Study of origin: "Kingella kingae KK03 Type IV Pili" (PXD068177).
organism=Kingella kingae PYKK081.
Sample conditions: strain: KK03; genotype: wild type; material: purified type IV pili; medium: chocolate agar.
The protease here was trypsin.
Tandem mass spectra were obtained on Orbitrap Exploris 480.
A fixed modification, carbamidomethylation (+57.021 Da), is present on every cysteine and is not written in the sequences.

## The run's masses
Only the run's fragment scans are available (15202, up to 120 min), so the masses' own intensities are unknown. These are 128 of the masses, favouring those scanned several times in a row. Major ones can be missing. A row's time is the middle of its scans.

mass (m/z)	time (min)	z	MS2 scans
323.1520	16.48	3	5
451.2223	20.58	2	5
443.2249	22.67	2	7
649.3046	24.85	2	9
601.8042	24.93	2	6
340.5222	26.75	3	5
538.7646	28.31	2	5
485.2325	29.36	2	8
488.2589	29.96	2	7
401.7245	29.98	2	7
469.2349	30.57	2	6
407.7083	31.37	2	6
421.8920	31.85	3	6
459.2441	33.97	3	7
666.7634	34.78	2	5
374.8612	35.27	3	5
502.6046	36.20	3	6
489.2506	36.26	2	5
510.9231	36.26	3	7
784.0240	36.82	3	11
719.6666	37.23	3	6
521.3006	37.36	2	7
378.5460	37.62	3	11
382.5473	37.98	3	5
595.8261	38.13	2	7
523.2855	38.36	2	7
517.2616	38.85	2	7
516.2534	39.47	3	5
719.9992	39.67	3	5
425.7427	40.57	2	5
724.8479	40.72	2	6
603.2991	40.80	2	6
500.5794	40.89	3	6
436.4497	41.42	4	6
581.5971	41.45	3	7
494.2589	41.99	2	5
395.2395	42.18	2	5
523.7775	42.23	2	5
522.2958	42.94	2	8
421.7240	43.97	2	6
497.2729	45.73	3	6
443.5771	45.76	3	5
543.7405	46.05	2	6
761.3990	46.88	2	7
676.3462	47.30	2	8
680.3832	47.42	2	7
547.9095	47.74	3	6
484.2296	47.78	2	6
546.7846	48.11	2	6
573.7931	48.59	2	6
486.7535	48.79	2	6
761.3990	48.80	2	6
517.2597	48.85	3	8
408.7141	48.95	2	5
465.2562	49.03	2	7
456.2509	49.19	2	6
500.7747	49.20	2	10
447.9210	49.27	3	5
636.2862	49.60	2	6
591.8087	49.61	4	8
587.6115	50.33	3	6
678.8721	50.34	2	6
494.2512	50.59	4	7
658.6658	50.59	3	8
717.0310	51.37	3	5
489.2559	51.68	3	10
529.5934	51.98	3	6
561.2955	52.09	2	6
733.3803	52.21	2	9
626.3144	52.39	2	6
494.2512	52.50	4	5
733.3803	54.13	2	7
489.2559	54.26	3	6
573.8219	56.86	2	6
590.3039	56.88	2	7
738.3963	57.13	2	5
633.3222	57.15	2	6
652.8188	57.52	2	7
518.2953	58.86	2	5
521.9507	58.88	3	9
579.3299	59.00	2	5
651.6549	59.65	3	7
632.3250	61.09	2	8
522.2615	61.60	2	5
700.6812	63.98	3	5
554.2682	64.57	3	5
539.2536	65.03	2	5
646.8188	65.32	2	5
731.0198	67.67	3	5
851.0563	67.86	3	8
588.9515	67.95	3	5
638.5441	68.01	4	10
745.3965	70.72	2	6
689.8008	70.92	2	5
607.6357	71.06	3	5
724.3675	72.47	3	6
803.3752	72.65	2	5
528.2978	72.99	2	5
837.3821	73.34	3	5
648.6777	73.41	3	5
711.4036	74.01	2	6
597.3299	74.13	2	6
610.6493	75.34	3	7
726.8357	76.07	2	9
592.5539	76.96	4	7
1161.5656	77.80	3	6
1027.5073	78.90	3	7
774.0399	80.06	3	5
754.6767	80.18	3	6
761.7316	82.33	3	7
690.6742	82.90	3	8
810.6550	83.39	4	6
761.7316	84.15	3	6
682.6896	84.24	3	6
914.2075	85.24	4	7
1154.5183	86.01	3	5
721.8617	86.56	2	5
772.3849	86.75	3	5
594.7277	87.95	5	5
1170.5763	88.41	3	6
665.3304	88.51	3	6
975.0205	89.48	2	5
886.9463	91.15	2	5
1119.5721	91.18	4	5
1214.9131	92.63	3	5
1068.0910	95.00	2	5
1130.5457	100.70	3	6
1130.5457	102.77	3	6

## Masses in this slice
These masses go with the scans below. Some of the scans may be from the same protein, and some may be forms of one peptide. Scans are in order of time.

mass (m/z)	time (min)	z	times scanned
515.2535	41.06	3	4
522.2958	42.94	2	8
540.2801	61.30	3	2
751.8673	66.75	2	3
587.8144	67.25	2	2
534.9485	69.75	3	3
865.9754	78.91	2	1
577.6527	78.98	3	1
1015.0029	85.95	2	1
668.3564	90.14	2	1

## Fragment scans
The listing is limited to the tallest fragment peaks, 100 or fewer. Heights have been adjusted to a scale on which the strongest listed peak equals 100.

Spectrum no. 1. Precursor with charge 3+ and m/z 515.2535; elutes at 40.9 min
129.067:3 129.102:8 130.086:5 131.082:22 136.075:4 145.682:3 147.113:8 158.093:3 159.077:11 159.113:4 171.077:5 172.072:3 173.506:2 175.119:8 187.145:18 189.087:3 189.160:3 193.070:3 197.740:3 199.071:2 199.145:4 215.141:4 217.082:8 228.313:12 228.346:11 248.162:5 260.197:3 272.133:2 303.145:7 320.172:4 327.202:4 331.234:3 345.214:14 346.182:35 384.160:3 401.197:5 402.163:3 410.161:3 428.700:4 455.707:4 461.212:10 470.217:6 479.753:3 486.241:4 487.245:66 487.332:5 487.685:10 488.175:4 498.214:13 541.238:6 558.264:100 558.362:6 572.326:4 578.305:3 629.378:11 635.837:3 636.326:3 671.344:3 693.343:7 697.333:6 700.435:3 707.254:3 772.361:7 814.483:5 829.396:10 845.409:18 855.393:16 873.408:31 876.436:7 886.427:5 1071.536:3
Sequence: SADDRLNTLPDGNR, 0.99
Interpreted peaks: 558.264 (y5), 346.182 (y3), 873.408 (b8), 131.082 (a2), 187.145 (internal TL-CO), 845.409 (a8), 855.393 (b8-H2O), 159.077 (b2), 461.212 (y4), 175.119 (y1), 693.343 (y12++), 772.361 (b7), 541.238 (y5-NH3), 886.427 (y8), 486.241 (y13+++), 215.141 (internal TL), 428.700 (b8-NH3++), 671.344 (y6), 635.837 (y11++), 158.093 (y1-NH3), 172.072 (internal GN), 272.133 (y2-NH3)

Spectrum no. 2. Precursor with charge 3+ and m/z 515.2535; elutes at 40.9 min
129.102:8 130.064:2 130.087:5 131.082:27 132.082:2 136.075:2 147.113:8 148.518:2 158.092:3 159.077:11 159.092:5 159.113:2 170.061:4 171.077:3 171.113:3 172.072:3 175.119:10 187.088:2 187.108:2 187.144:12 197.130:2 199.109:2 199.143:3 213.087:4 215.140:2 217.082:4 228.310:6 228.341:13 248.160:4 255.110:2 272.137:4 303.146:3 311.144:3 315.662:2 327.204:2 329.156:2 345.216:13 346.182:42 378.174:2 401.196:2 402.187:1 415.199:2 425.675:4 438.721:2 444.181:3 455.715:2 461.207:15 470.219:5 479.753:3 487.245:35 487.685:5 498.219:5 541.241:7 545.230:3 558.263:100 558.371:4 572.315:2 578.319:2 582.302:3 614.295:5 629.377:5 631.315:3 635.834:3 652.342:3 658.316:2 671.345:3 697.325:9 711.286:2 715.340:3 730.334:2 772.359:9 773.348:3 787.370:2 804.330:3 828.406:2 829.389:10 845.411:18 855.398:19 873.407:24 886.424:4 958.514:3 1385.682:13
Same precursor as scan 1 and at about the same time. Recurring here: that scan's b8, y1, y3, y4, y5, y6, y8 and y11++.
Sequence: SADDRLNTLPDGNR, 0.99
Interpreted peaks: 558.263 (y5), 346.182 (y3), 131.082 (a2), 873.407 (b8), 855.398 (b8-H2O), 845.411 (a8), 461.207 (y4), 1385.682 (y12), 187.144 (internal TL-CO), 159.077 (b2), 175.119 (y1), 772.359 (b7), 541.241 (y5-NH3), 213.087 (internal PD), 886.424 (y8), 272.137 (y2-NH3), 545.230 (b5), 671.345 (y6), 444.181 (y4-NH3), 172.072 (internal GN), 158.092 (y1-NH3), 635.834 (y11++), 578.319 (y10++), 329.156 (y3-NH3), 658.316 (b6), 215.140 (internal TL), 197.130 (internal TL-H2O), 378.174 (b7-NH3++)

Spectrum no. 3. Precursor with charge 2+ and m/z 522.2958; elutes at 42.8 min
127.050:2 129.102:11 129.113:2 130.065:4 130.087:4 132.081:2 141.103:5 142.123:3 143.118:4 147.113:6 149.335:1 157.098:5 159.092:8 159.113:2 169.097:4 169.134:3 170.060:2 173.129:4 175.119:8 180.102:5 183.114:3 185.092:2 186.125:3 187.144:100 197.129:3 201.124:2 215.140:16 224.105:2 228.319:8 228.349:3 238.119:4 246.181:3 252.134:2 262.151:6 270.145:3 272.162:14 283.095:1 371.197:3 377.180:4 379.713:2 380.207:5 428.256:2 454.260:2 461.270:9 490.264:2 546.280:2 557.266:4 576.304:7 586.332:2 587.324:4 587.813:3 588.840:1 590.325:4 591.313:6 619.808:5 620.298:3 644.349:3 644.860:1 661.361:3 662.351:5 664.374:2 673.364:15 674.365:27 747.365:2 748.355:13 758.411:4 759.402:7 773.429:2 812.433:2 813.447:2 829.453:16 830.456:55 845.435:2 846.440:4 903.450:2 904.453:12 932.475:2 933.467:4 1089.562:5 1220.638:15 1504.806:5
Sequence: TIGVSGTGPVR, 0.99
Interpreted peaks: 187.144 (a2), 215.140 (b2), 829.453 (y9), 272.162 (b3), 175.119 (y1), 197.129 (b2-H2O), 586.332 (y6), 812.433 (y9-NH3), 129.113 (imm. R)

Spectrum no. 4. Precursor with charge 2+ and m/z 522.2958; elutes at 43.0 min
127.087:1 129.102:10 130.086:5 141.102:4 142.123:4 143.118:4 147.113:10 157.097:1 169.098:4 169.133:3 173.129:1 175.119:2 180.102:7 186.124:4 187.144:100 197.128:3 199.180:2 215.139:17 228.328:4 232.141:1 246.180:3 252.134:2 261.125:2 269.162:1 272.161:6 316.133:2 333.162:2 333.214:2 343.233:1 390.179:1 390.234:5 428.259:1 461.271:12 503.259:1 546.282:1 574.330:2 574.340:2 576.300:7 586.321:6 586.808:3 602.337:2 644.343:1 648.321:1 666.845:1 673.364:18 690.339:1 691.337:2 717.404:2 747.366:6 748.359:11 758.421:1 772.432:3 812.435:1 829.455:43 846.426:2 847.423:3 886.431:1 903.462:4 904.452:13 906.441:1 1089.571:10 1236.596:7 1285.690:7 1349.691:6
Same precursor as scan 3 and at about the same time. Recurring here: that scan's b2, b3, y1 and y9.
Sequence: TIGVSGTGPVR, 0.99
Interpreted peaks: 187.144 (a2), 829.455 (y9), 215.139 (b2), 129.102 (internal GV-CO), 272.161 (b3), 772.432 (y8), 197.128 (b2-H2O), 175.119 (y1), 812.435 (y9-NH3), 157.097 (internal GV), 428.259 (y4)

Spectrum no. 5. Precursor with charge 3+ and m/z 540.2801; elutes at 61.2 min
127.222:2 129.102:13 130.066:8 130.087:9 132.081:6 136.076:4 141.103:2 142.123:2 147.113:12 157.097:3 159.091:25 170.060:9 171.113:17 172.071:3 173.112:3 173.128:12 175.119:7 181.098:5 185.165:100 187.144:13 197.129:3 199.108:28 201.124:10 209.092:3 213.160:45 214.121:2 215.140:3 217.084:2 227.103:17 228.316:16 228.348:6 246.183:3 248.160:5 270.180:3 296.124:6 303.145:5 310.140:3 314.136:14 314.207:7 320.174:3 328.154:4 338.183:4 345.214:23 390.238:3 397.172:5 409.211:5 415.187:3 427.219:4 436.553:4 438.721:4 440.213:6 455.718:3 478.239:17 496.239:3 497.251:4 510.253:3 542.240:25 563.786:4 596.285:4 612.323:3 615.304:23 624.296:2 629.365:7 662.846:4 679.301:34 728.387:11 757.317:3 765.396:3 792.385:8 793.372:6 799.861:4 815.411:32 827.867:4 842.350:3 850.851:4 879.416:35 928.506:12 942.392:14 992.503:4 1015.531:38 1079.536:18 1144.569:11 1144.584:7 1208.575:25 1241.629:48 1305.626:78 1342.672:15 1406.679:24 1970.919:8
Sequence: IVTPESLSLHGM[Oxidation]YR, 0.99
Interpreted peaks: 185.165 (a2), 1305.626 (y11), 1241.629 (y11-CH4SO), 213.160 (b2), 1015.531 (y9-CH4SO), 879.416 (y7), 679.301 (y5), 199.108 (internal TP), 1208.575 (y10), 542.240 (y4), 1406.679 (y12), 615.304 (y5-CH4SO), 1079.536 (y9), 171.113 (internal TP-CO), 478.239 (y4-CH4SO), 227.103 (internal PE), 1342.672 (y12-CH4SO), 314.136 (internal PES), 173.128 (internal VT-CO), 928.506 (y8-CH4SO), 728.387 (y6-CH4SO), 201.124 (internal VT), 792.385 (y6), 1144.584 (y10-CH4SO), 314.207 (b3), 175.119 (y1), 440.213 (y7++), 296.124 (internal PES-H2O), 181.098 (internal TP-H2O), 338.183 (y2), 427.219 (internal VTPE), 992.503 (y8), 328.154 (internal TPE), 596.285 (y10-NH3++), 136.076 (imm. Y), 320.174 (y2-H2O), 209.092 (internal PE-H2O), 310.140 (internal TPE-H2O), 217.084 (internal ES)

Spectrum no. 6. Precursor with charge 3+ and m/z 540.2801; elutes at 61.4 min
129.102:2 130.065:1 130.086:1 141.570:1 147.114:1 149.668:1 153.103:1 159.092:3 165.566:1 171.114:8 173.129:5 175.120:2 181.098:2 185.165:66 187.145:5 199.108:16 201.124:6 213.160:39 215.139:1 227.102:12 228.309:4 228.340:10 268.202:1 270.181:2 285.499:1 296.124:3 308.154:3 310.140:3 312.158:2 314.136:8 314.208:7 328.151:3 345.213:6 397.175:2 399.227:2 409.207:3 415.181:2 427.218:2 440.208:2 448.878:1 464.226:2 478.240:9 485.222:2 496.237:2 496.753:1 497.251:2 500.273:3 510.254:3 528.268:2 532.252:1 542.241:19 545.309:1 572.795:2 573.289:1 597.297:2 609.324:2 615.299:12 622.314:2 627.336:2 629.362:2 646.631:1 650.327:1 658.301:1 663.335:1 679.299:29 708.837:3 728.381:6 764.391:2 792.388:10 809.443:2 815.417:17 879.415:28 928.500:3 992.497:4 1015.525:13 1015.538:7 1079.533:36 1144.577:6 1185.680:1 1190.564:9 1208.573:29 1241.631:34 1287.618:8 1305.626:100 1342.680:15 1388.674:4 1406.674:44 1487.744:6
The same precursor as scan 5 and at about the same time. The peaks in common include that scan's y6, y7, y7++, y8, y9, y10, y11 and y12.
Sequence: IVTPESLSLHGM[Oxidation]YR, 0.99
Interpreted peaks: 1305.626 (y11), 185.165 (a2), 1406.674 (y12), 213.160 (b2), 1079.533 (y9), 1241.631 (y11-CH4SO), 679.299 (y5), 1208.573 (y10), 879.415 (y7), 542.241 (y4), 815.417 (y7-CH4SO), 199.108 (internal TP), 1342.680 (y12-CH4SO), 615.299 (y5-CH4SO), 227.102 (internal PE), 792.388 (y6), 1190.564 (y10-H2O), 478.240 (y4-CH4SO), 314.136 (internal PES), 171.114 (internal TP-CO), 1287.618 (y11-H2O), 1015.538 (y9-CH4SO), 314.208 (b3), 1144.577 (y10-CH4SO), 201.124 (internal VT), 1487.744 (y13-H2O), 728.381 (y6-CH4SO), 173.129 (internal VT-CO), 1388.674 (y12-H2O), 992.497 (y8), 328.151 (internal TPE), 296.124 (internal PES-H2O), 928.500 (y8-CH4SO), 310.140 (internal TPE-H2O), 440.208 (y7++), 415.181 (internal TPES), 175.120 (y1), 609.324 (b6-H2O), 427.218 (internal VTPE), 627.336 (b6), 181.098 (internal TP-H2O), 809.443 (b8-H2O), 485.222 (y3), 496.753 (y8++)

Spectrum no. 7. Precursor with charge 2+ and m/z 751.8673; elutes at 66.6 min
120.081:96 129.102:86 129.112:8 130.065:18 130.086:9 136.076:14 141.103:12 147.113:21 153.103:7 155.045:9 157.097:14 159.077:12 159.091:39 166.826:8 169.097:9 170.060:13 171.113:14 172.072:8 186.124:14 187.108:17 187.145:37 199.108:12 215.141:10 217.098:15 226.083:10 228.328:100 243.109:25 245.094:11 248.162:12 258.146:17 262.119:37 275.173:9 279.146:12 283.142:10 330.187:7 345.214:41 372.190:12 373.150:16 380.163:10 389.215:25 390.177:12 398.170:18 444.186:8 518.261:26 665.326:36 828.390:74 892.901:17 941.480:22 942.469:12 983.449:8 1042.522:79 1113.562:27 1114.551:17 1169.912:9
Sequence: FNQATLYFENQK, 0.99
Interpreted peaks: 120.081 (imm. F), 129.102 (y1-H2O), 1042.522 (y8), 828.390 (y6), 187.145 (internal TL-CO), 262.119 (b2), 665.326 (y5), 1113.562 (y9), 518.261 (y4), 389.215 (y3), 243.109 (internal NQ), 941.480 (y7), 147.113 (y1), 258.146 (y2-NH3), 373.150 (b3-NH3), 136.076 (imm. Y), 390.177 (b3), 372.190 (y3-NH3), 245.094 (b2-NH3), 215.141 (internal TL), 275.173 (y2), 130.086 (y1-NH3), 444.186 (b4-NH3)

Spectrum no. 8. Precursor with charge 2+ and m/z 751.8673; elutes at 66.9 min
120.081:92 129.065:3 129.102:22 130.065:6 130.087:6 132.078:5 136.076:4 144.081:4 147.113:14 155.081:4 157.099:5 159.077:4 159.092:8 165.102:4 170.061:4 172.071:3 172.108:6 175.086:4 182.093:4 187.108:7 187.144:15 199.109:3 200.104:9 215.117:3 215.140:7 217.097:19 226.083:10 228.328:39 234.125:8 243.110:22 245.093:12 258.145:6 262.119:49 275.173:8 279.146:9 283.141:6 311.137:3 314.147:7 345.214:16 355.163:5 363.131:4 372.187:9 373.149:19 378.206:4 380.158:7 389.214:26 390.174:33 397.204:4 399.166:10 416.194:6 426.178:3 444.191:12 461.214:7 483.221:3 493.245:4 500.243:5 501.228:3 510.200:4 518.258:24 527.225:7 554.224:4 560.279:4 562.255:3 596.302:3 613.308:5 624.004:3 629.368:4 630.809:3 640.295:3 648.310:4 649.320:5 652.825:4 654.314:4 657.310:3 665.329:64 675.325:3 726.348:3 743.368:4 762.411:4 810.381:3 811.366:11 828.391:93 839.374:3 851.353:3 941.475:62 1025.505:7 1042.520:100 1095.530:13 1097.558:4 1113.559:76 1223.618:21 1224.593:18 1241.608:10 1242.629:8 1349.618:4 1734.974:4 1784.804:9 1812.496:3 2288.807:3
Same precursor as scan 7 and at about the same time. Recurring here: that scan's y2, y3, y4, y5, y6, y7, y8 and y9.
Sequence: FNQATLYFENQK, 0.99
Interpreted peaks: 1042.520 (y8), 828.391 (y6), 120.081 (imm. F), 1113.559 (y9), 665.329 (y5), 941.475 (y7), 262.119 (b2), 390.174 (b3), 389.214 (y3), 518.258 (y4), 243.110 (internal NQ), 129.102 (y1-H2O), 1223.618 (y10-H2O), 373.149 (b3-NH3), 1224.593 (y10-NH3), 187.144 (internal TL-CO), 147.113 (y1), 245.093 (b2-NH3), 444.191 (b4-NH3), 811.366 (y6-NH3), 1241.608 (y10), 200.104 (internal QA), 372.187 (y3-NH3), 234.125 (a2), 275.173 (y2), 314.147 (internal NQA), 1025.505 (y8-NH3), 215.140 (internal TL), 461.214 (b4), 258.145 (y2-NH3), 130.087 (y1-NH3), 172.108 (internal QA-CO), 500.243 (y4-H2O), 378.206 (internal TLY), 554.224 (internal YFEN), 136.076 (imm. Y), 501.228 (y4-NH3), 810.381 (y6-H2O), 311.137 (internal YF), 562.255 (b5)

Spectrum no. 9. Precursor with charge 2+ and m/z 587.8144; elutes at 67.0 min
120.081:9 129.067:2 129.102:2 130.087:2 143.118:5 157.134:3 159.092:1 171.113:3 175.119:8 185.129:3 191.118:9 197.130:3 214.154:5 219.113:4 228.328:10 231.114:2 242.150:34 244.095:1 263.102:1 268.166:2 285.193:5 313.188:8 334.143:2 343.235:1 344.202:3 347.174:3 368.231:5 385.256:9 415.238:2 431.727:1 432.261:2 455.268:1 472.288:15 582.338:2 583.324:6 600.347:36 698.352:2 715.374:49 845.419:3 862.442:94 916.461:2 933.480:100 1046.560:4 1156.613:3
Sequence: AGIAFDQSPIR, 0.99
Interpreted peaks: 933.480 (y8), 862.442 (y7), 715.374 (y6), 600.347 (y5), 242.150 (b3), 472.288 (y4), 191.118 (internal AF-CO), 120.081 (imm. F), 385.256 (y3), 313.188 (b4), 175.119 (y1), 583.324 (y5-NH3), 368.231 (y3-NH3), 143.118 (internal GI-CO), 285.193 (a4), 214.154 (a3), 219.113 (internal AF), 1046.560 (y9), 171.113 (internal GI), 185.129 (internal IA), 157.134 (internal IA-CO), 845.419 (y7-NH3), 129.067 (b2), 916.461 (y8-NH3), 582.338 (y5-H2O), 698.352 (y6-NH3), 244.095 (internal DQ), 431.727 (y7++), 263.102 (internal FD)

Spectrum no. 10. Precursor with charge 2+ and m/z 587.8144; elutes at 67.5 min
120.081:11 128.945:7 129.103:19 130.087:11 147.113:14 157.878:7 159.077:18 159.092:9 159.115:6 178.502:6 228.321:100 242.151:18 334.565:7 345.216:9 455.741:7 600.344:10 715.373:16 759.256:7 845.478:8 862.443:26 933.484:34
Same precursor as scan 9. Recurring here: that scan's b3, y5, y6, y7 and y8.
Sequence: AGIAFDQSPIR, 0.90
Interpreted peaks: 933.484 (y8), 862.443 (y7), 242.151 (b3), 715.373 (y6), 120.081 (imm. F), 600.344 (y5)

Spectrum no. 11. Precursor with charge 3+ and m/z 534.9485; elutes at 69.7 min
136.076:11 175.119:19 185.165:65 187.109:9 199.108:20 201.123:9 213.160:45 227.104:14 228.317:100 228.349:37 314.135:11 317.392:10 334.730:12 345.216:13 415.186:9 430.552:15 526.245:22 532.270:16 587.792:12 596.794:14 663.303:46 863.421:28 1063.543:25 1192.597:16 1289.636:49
Compared with scan 5, this peptide measures about 15.99 Da lighter. Shared peaks include that scan's b2 and y1. Moved by the same mass: scan 5's y4 to 526.245, y5 to 663.303, y7 to 863.421, y9 to 1063.543, y11 to 1289.636.
Sequence: IVTPESLSLHGMYR, 0.99
Interpreted peaks: 185.165 (a2), 1289.636 (y11), 663.303 (y5), 213.160 (b2), 863.421 (y7), 1063.543 (y9), 526.245 (y4), 199.108 (internal TP), 175.119 (y1), 532.270 (y9++), 430.552 (y11+++), 596.794 (y10++), 227.104 (internal PE), 587.792 (y10-H2O++), 136.076 (imm. Y), 314.135 (internal PES), 415.186 (internal TPES), 201.123 (internal VT)

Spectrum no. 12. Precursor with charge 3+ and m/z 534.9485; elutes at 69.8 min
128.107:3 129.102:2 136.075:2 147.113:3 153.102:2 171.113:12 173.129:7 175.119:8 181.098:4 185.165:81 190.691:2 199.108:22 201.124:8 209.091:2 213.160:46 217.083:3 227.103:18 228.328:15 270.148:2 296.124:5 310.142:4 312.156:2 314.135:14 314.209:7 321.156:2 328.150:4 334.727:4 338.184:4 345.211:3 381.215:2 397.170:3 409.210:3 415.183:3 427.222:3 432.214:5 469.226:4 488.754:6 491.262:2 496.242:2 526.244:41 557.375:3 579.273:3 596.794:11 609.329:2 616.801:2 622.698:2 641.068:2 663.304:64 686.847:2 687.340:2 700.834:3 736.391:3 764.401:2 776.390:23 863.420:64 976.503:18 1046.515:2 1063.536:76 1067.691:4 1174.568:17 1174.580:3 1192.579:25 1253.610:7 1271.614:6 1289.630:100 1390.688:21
The same precursor as scan 11 and at about the same time. The peaks in common include that scan's b2, y1, y4, y5, y7, y9, y10++ and y11.
Sequence: IVTPESLSLHGMYR, 0.99
Interpreted peaks: 1289.630 (y11), 185.165 (a2), 1063.536 (y9), 863.420 (y7), 663.304 (y5), 213.160 (b2), 526.244 (y4), 1192.579 (y10), 776.390 (y6), 199.108 (internal TP), 1390.688 (y12), 976.503 (y8), 227.103 (internal PE), 1174.568 (y10-H2O), 314.135 (internal PES), 171.113 (internal TP-CO), 596.794 (y10++), 201.124 (internal VT), 175.119 (y1), 173.129 (internal VT-CO), 314.209 (b3), 1271.614 (y11-H2O), 488.754 (y8++), 296.124 (internal PES-H2O), 432.214 (y7++), 469.226 (y3), 328.150 (internal TPE), 181.098 (internal TP-H2O), 310.142 (internal TPE-H2O), 338.184 (y2), 217.083 (internal ES), 427.222 (internal VTPE), 415.183 (internal TPES), 136.075 (imm. Y), 209.091 (internal PE-H2O), 609.329 (b6-H2O), 321.156 (y2-NH3), 1046.515 (y9-NH3)

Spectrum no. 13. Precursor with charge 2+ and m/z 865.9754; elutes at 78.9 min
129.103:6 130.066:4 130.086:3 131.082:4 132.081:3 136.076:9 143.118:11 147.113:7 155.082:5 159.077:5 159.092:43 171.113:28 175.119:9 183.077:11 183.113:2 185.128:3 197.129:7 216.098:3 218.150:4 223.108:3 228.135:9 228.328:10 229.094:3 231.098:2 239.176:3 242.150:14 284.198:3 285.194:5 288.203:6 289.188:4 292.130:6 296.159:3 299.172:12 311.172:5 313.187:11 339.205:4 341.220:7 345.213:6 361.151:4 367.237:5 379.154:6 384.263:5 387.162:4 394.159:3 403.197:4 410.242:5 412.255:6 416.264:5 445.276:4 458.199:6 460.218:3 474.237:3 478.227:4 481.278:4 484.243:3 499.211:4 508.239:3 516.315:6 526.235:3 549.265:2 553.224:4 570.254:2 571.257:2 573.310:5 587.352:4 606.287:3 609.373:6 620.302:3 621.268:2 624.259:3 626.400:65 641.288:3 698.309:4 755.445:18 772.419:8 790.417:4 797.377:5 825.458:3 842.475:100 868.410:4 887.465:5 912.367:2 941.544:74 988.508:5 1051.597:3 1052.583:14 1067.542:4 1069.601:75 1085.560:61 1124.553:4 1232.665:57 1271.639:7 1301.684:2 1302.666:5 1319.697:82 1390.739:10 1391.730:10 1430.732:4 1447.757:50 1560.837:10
Sequence: VALGASYQVSEPLQLR, 0.99
Interpreted peaks: 842.475 (y7), 1319.697 (y11), 1069.601 (y9), 941.544 (y8), 626.400 (y5), 1232.665 (y10), 1447.757 (y13), 171.113 (b2), 755.445 (y6), 1052.583 (y9-NH3), 242.150 (internal LQ), 313.187 (internal ALGA), 143.118 (a2), 1391.730 (y12 M+1), 1560.837 (y14), 1390.739 (y12), 136.076 (imm. Y), 228.135 (internal QV), 175.119 (y1), 341.220 (b4), 609.373 (y5-NH3), 288.203 (y2), 292.130 (internal YQ), 412.255 (b5), 1302.666 (y11-NH3), 416.264 (y3), 384.263 (a5), 159.077 (internal AS), 481.278 (b6-H2O), 131.082 (internal AS-CO), 1430.732 (y13-NH3), 339.205 (internal PLQ), 790.417 (b8), 478.227 (internal SYQV), 216.098 (internal GAS), 284.198 (b3), 1051.597 (y9-H2O), 185.128 (internal AL), 1301.684 (y11-H2O)

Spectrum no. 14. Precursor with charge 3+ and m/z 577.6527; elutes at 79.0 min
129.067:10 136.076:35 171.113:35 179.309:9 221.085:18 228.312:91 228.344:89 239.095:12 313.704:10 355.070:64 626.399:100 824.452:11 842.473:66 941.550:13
The same neutral mass as scan 13, in a different charge state and at about the same time. The peaks in common include that scan's b2, y5, y7 and y8.
Sequence: VALGASYQVSEPLQLR, 0.90
Interpreted peaks: 626.399 (y5), 842.473 (y7), 171.113 (b2), 136.076 (imm. Y), 941.550 (y8), 129.067 (internal GA), 313.704 (y5++)

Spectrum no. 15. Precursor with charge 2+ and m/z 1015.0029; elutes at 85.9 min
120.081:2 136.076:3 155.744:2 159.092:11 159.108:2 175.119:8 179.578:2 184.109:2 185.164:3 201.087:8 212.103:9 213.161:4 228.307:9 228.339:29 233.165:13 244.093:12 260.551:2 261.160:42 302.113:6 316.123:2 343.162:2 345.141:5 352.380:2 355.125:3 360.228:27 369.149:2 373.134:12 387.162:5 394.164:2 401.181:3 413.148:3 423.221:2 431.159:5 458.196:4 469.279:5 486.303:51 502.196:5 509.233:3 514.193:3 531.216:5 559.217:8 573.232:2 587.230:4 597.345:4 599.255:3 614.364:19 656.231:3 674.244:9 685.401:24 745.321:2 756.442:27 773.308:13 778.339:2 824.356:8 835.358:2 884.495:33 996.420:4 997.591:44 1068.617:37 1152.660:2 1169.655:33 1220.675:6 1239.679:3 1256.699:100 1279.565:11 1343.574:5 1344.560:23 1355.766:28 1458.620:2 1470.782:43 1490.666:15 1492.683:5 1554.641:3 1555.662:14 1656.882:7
Sequence: GDAEWDVSTALQAAQPTIR, 0.99
Interpreted peaks: 1256.699 (y12), 486.303 (y4), 997.591 (y9), 1470.782 (y14), 1068.617 (y10), 1169.655 (y11), 884.495 (y8), 1355.766 (y13), 756.442 (y7), 685.401 (y6), 614.364 (y5), 773.308 (b7), 373.134 (b4), 244.093 (b3), 159.092 (imm. W), 674.244 (b6), 201.087 (internal AE), 175.119 (y1), 559.217 (b5), 1656.882 (y15), 302.113 (internal WD), 502.196 (internal DAEW), 469.279 (y4-NH3), 345.141 (a4), 431.159 (internal EWD), 597.345 (y5-NH3), 656.231 (b6-H2O), 1239.679 (y12-NH3), 401.181 (internal WDV), 355.125 (b4-H2O), 413.148 (internal EWD-H2O), 745.321 (a7)

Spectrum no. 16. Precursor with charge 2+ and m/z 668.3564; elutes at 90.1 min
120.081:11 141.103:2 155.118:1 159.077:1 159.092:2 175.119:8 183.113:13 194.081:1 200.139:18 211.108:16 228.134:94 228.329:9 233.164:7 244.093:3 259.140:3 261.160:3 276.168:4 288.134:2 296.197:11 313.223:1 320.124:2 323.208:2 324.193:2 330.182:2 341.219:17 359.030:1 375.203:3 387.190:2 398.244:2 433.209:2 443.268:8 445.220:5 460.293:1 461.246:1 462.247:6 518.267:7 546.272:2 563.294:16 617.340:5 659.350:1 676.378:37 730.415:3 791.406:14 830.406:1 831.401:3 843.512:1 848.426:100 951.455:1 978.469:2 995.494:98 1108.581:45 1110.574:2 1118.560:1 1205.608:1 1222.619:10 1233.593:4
Sequence: LNLFGDITWTR, 0.99
Interpreted peaks: 848.426 (y7), 995.494 (y8), 228.134 (b2), 1108.581 (y9), 676.378 (y5), 200.139 (a2), 341.219 (b3), 211.108 (b2-NH3), 563.294 (y4), 791.406 (y6), 120.081 (imm. F), 1222.619 (y10), 175.119 (y1), 233.164 (internal LF-CO), 462.247 (y3), 445.220 (y3-NH3), 276.168 (y2), 831.401 (y7-NH3), 259.140 (y2-NH3), 261.160 (internal LF), 375.203 (internal NLF), 320.124 (internal FGD), 323.208 (b3-H2O), 546.272 (y4-NH3), 387.190 (internal GDIT), 433.209 (internal LFGD), 330.182 (y5-NH3++), 288.134 (internal TW), 978.469 (y8-NH3), 159.092 (imm. W), 324.193 (b3-NH3), 313.223 (a3), 659.350 (precursor-H2O++)
Apparently also in the isolation window: DAGLSASDIDDVILVGGQTR, 3+, precursor 668.01. Ions: 244.093 (b3), 461.246 (y4), 518.267 (y5), 617.340 (y6)

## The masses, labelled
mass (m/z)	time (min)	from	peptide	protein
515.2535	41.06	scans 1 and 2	SADDRLNTLPDGNR	Outer membrane protein NMB0088 (A0AAX2J1U1)
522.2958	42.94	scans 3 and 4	TIGVSGTGPVR	Outer membrane protein NMB0088 (A0AAX2J1U1)
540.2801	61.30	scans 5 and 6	IVTPESLSLHGM[Oxidation]YR	Outer membrane protein NMB0088 (A0AAX2J1U1)
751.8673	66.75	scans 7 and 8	FNQATLYFENQK	Outer membrane protein NMB0088 (A0AAX2J1U1)
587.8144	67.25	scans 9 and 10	AGIAFDQSPIR	Outer membrane protein NMB0088 (A0AAX2J1U1)
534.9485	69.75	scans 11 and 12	IVTPESLSLHGMYR	Outer membrane protein NMB0088 (A0AAX2J1U1)
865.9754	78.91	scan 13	VALGASYQVSEPLQLR	Outer membrane protein NMB0088 (A0AAX2J1U1)
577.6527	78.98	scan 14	VALGASYQVSEPLQLR	Outer membrane protein NMB0088 (A0AAX2J1U1)
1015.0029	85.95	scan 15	GDAEWDVSTALQAAQPTIR	Outer membrane protein NMB0088 (A0AAX2J1U1)
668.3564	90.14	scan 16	LNLFGDITWTR	Outer membrane protein NMB0088 (A0AAX2J1U1)

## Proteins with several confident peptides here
- Scans 1, 2, 3, 4, 5, 6, 7, 8, 9, 10, 11, 12, 13, 14, 15 and 16: 8 peptides of Outer membrane protein NMB0088 (NCTC10529_00074, A0AAX2J1U1). These scans cover residues 259-277, 291-304, 309-319, 323-345 and 361-401 of its 467 residues.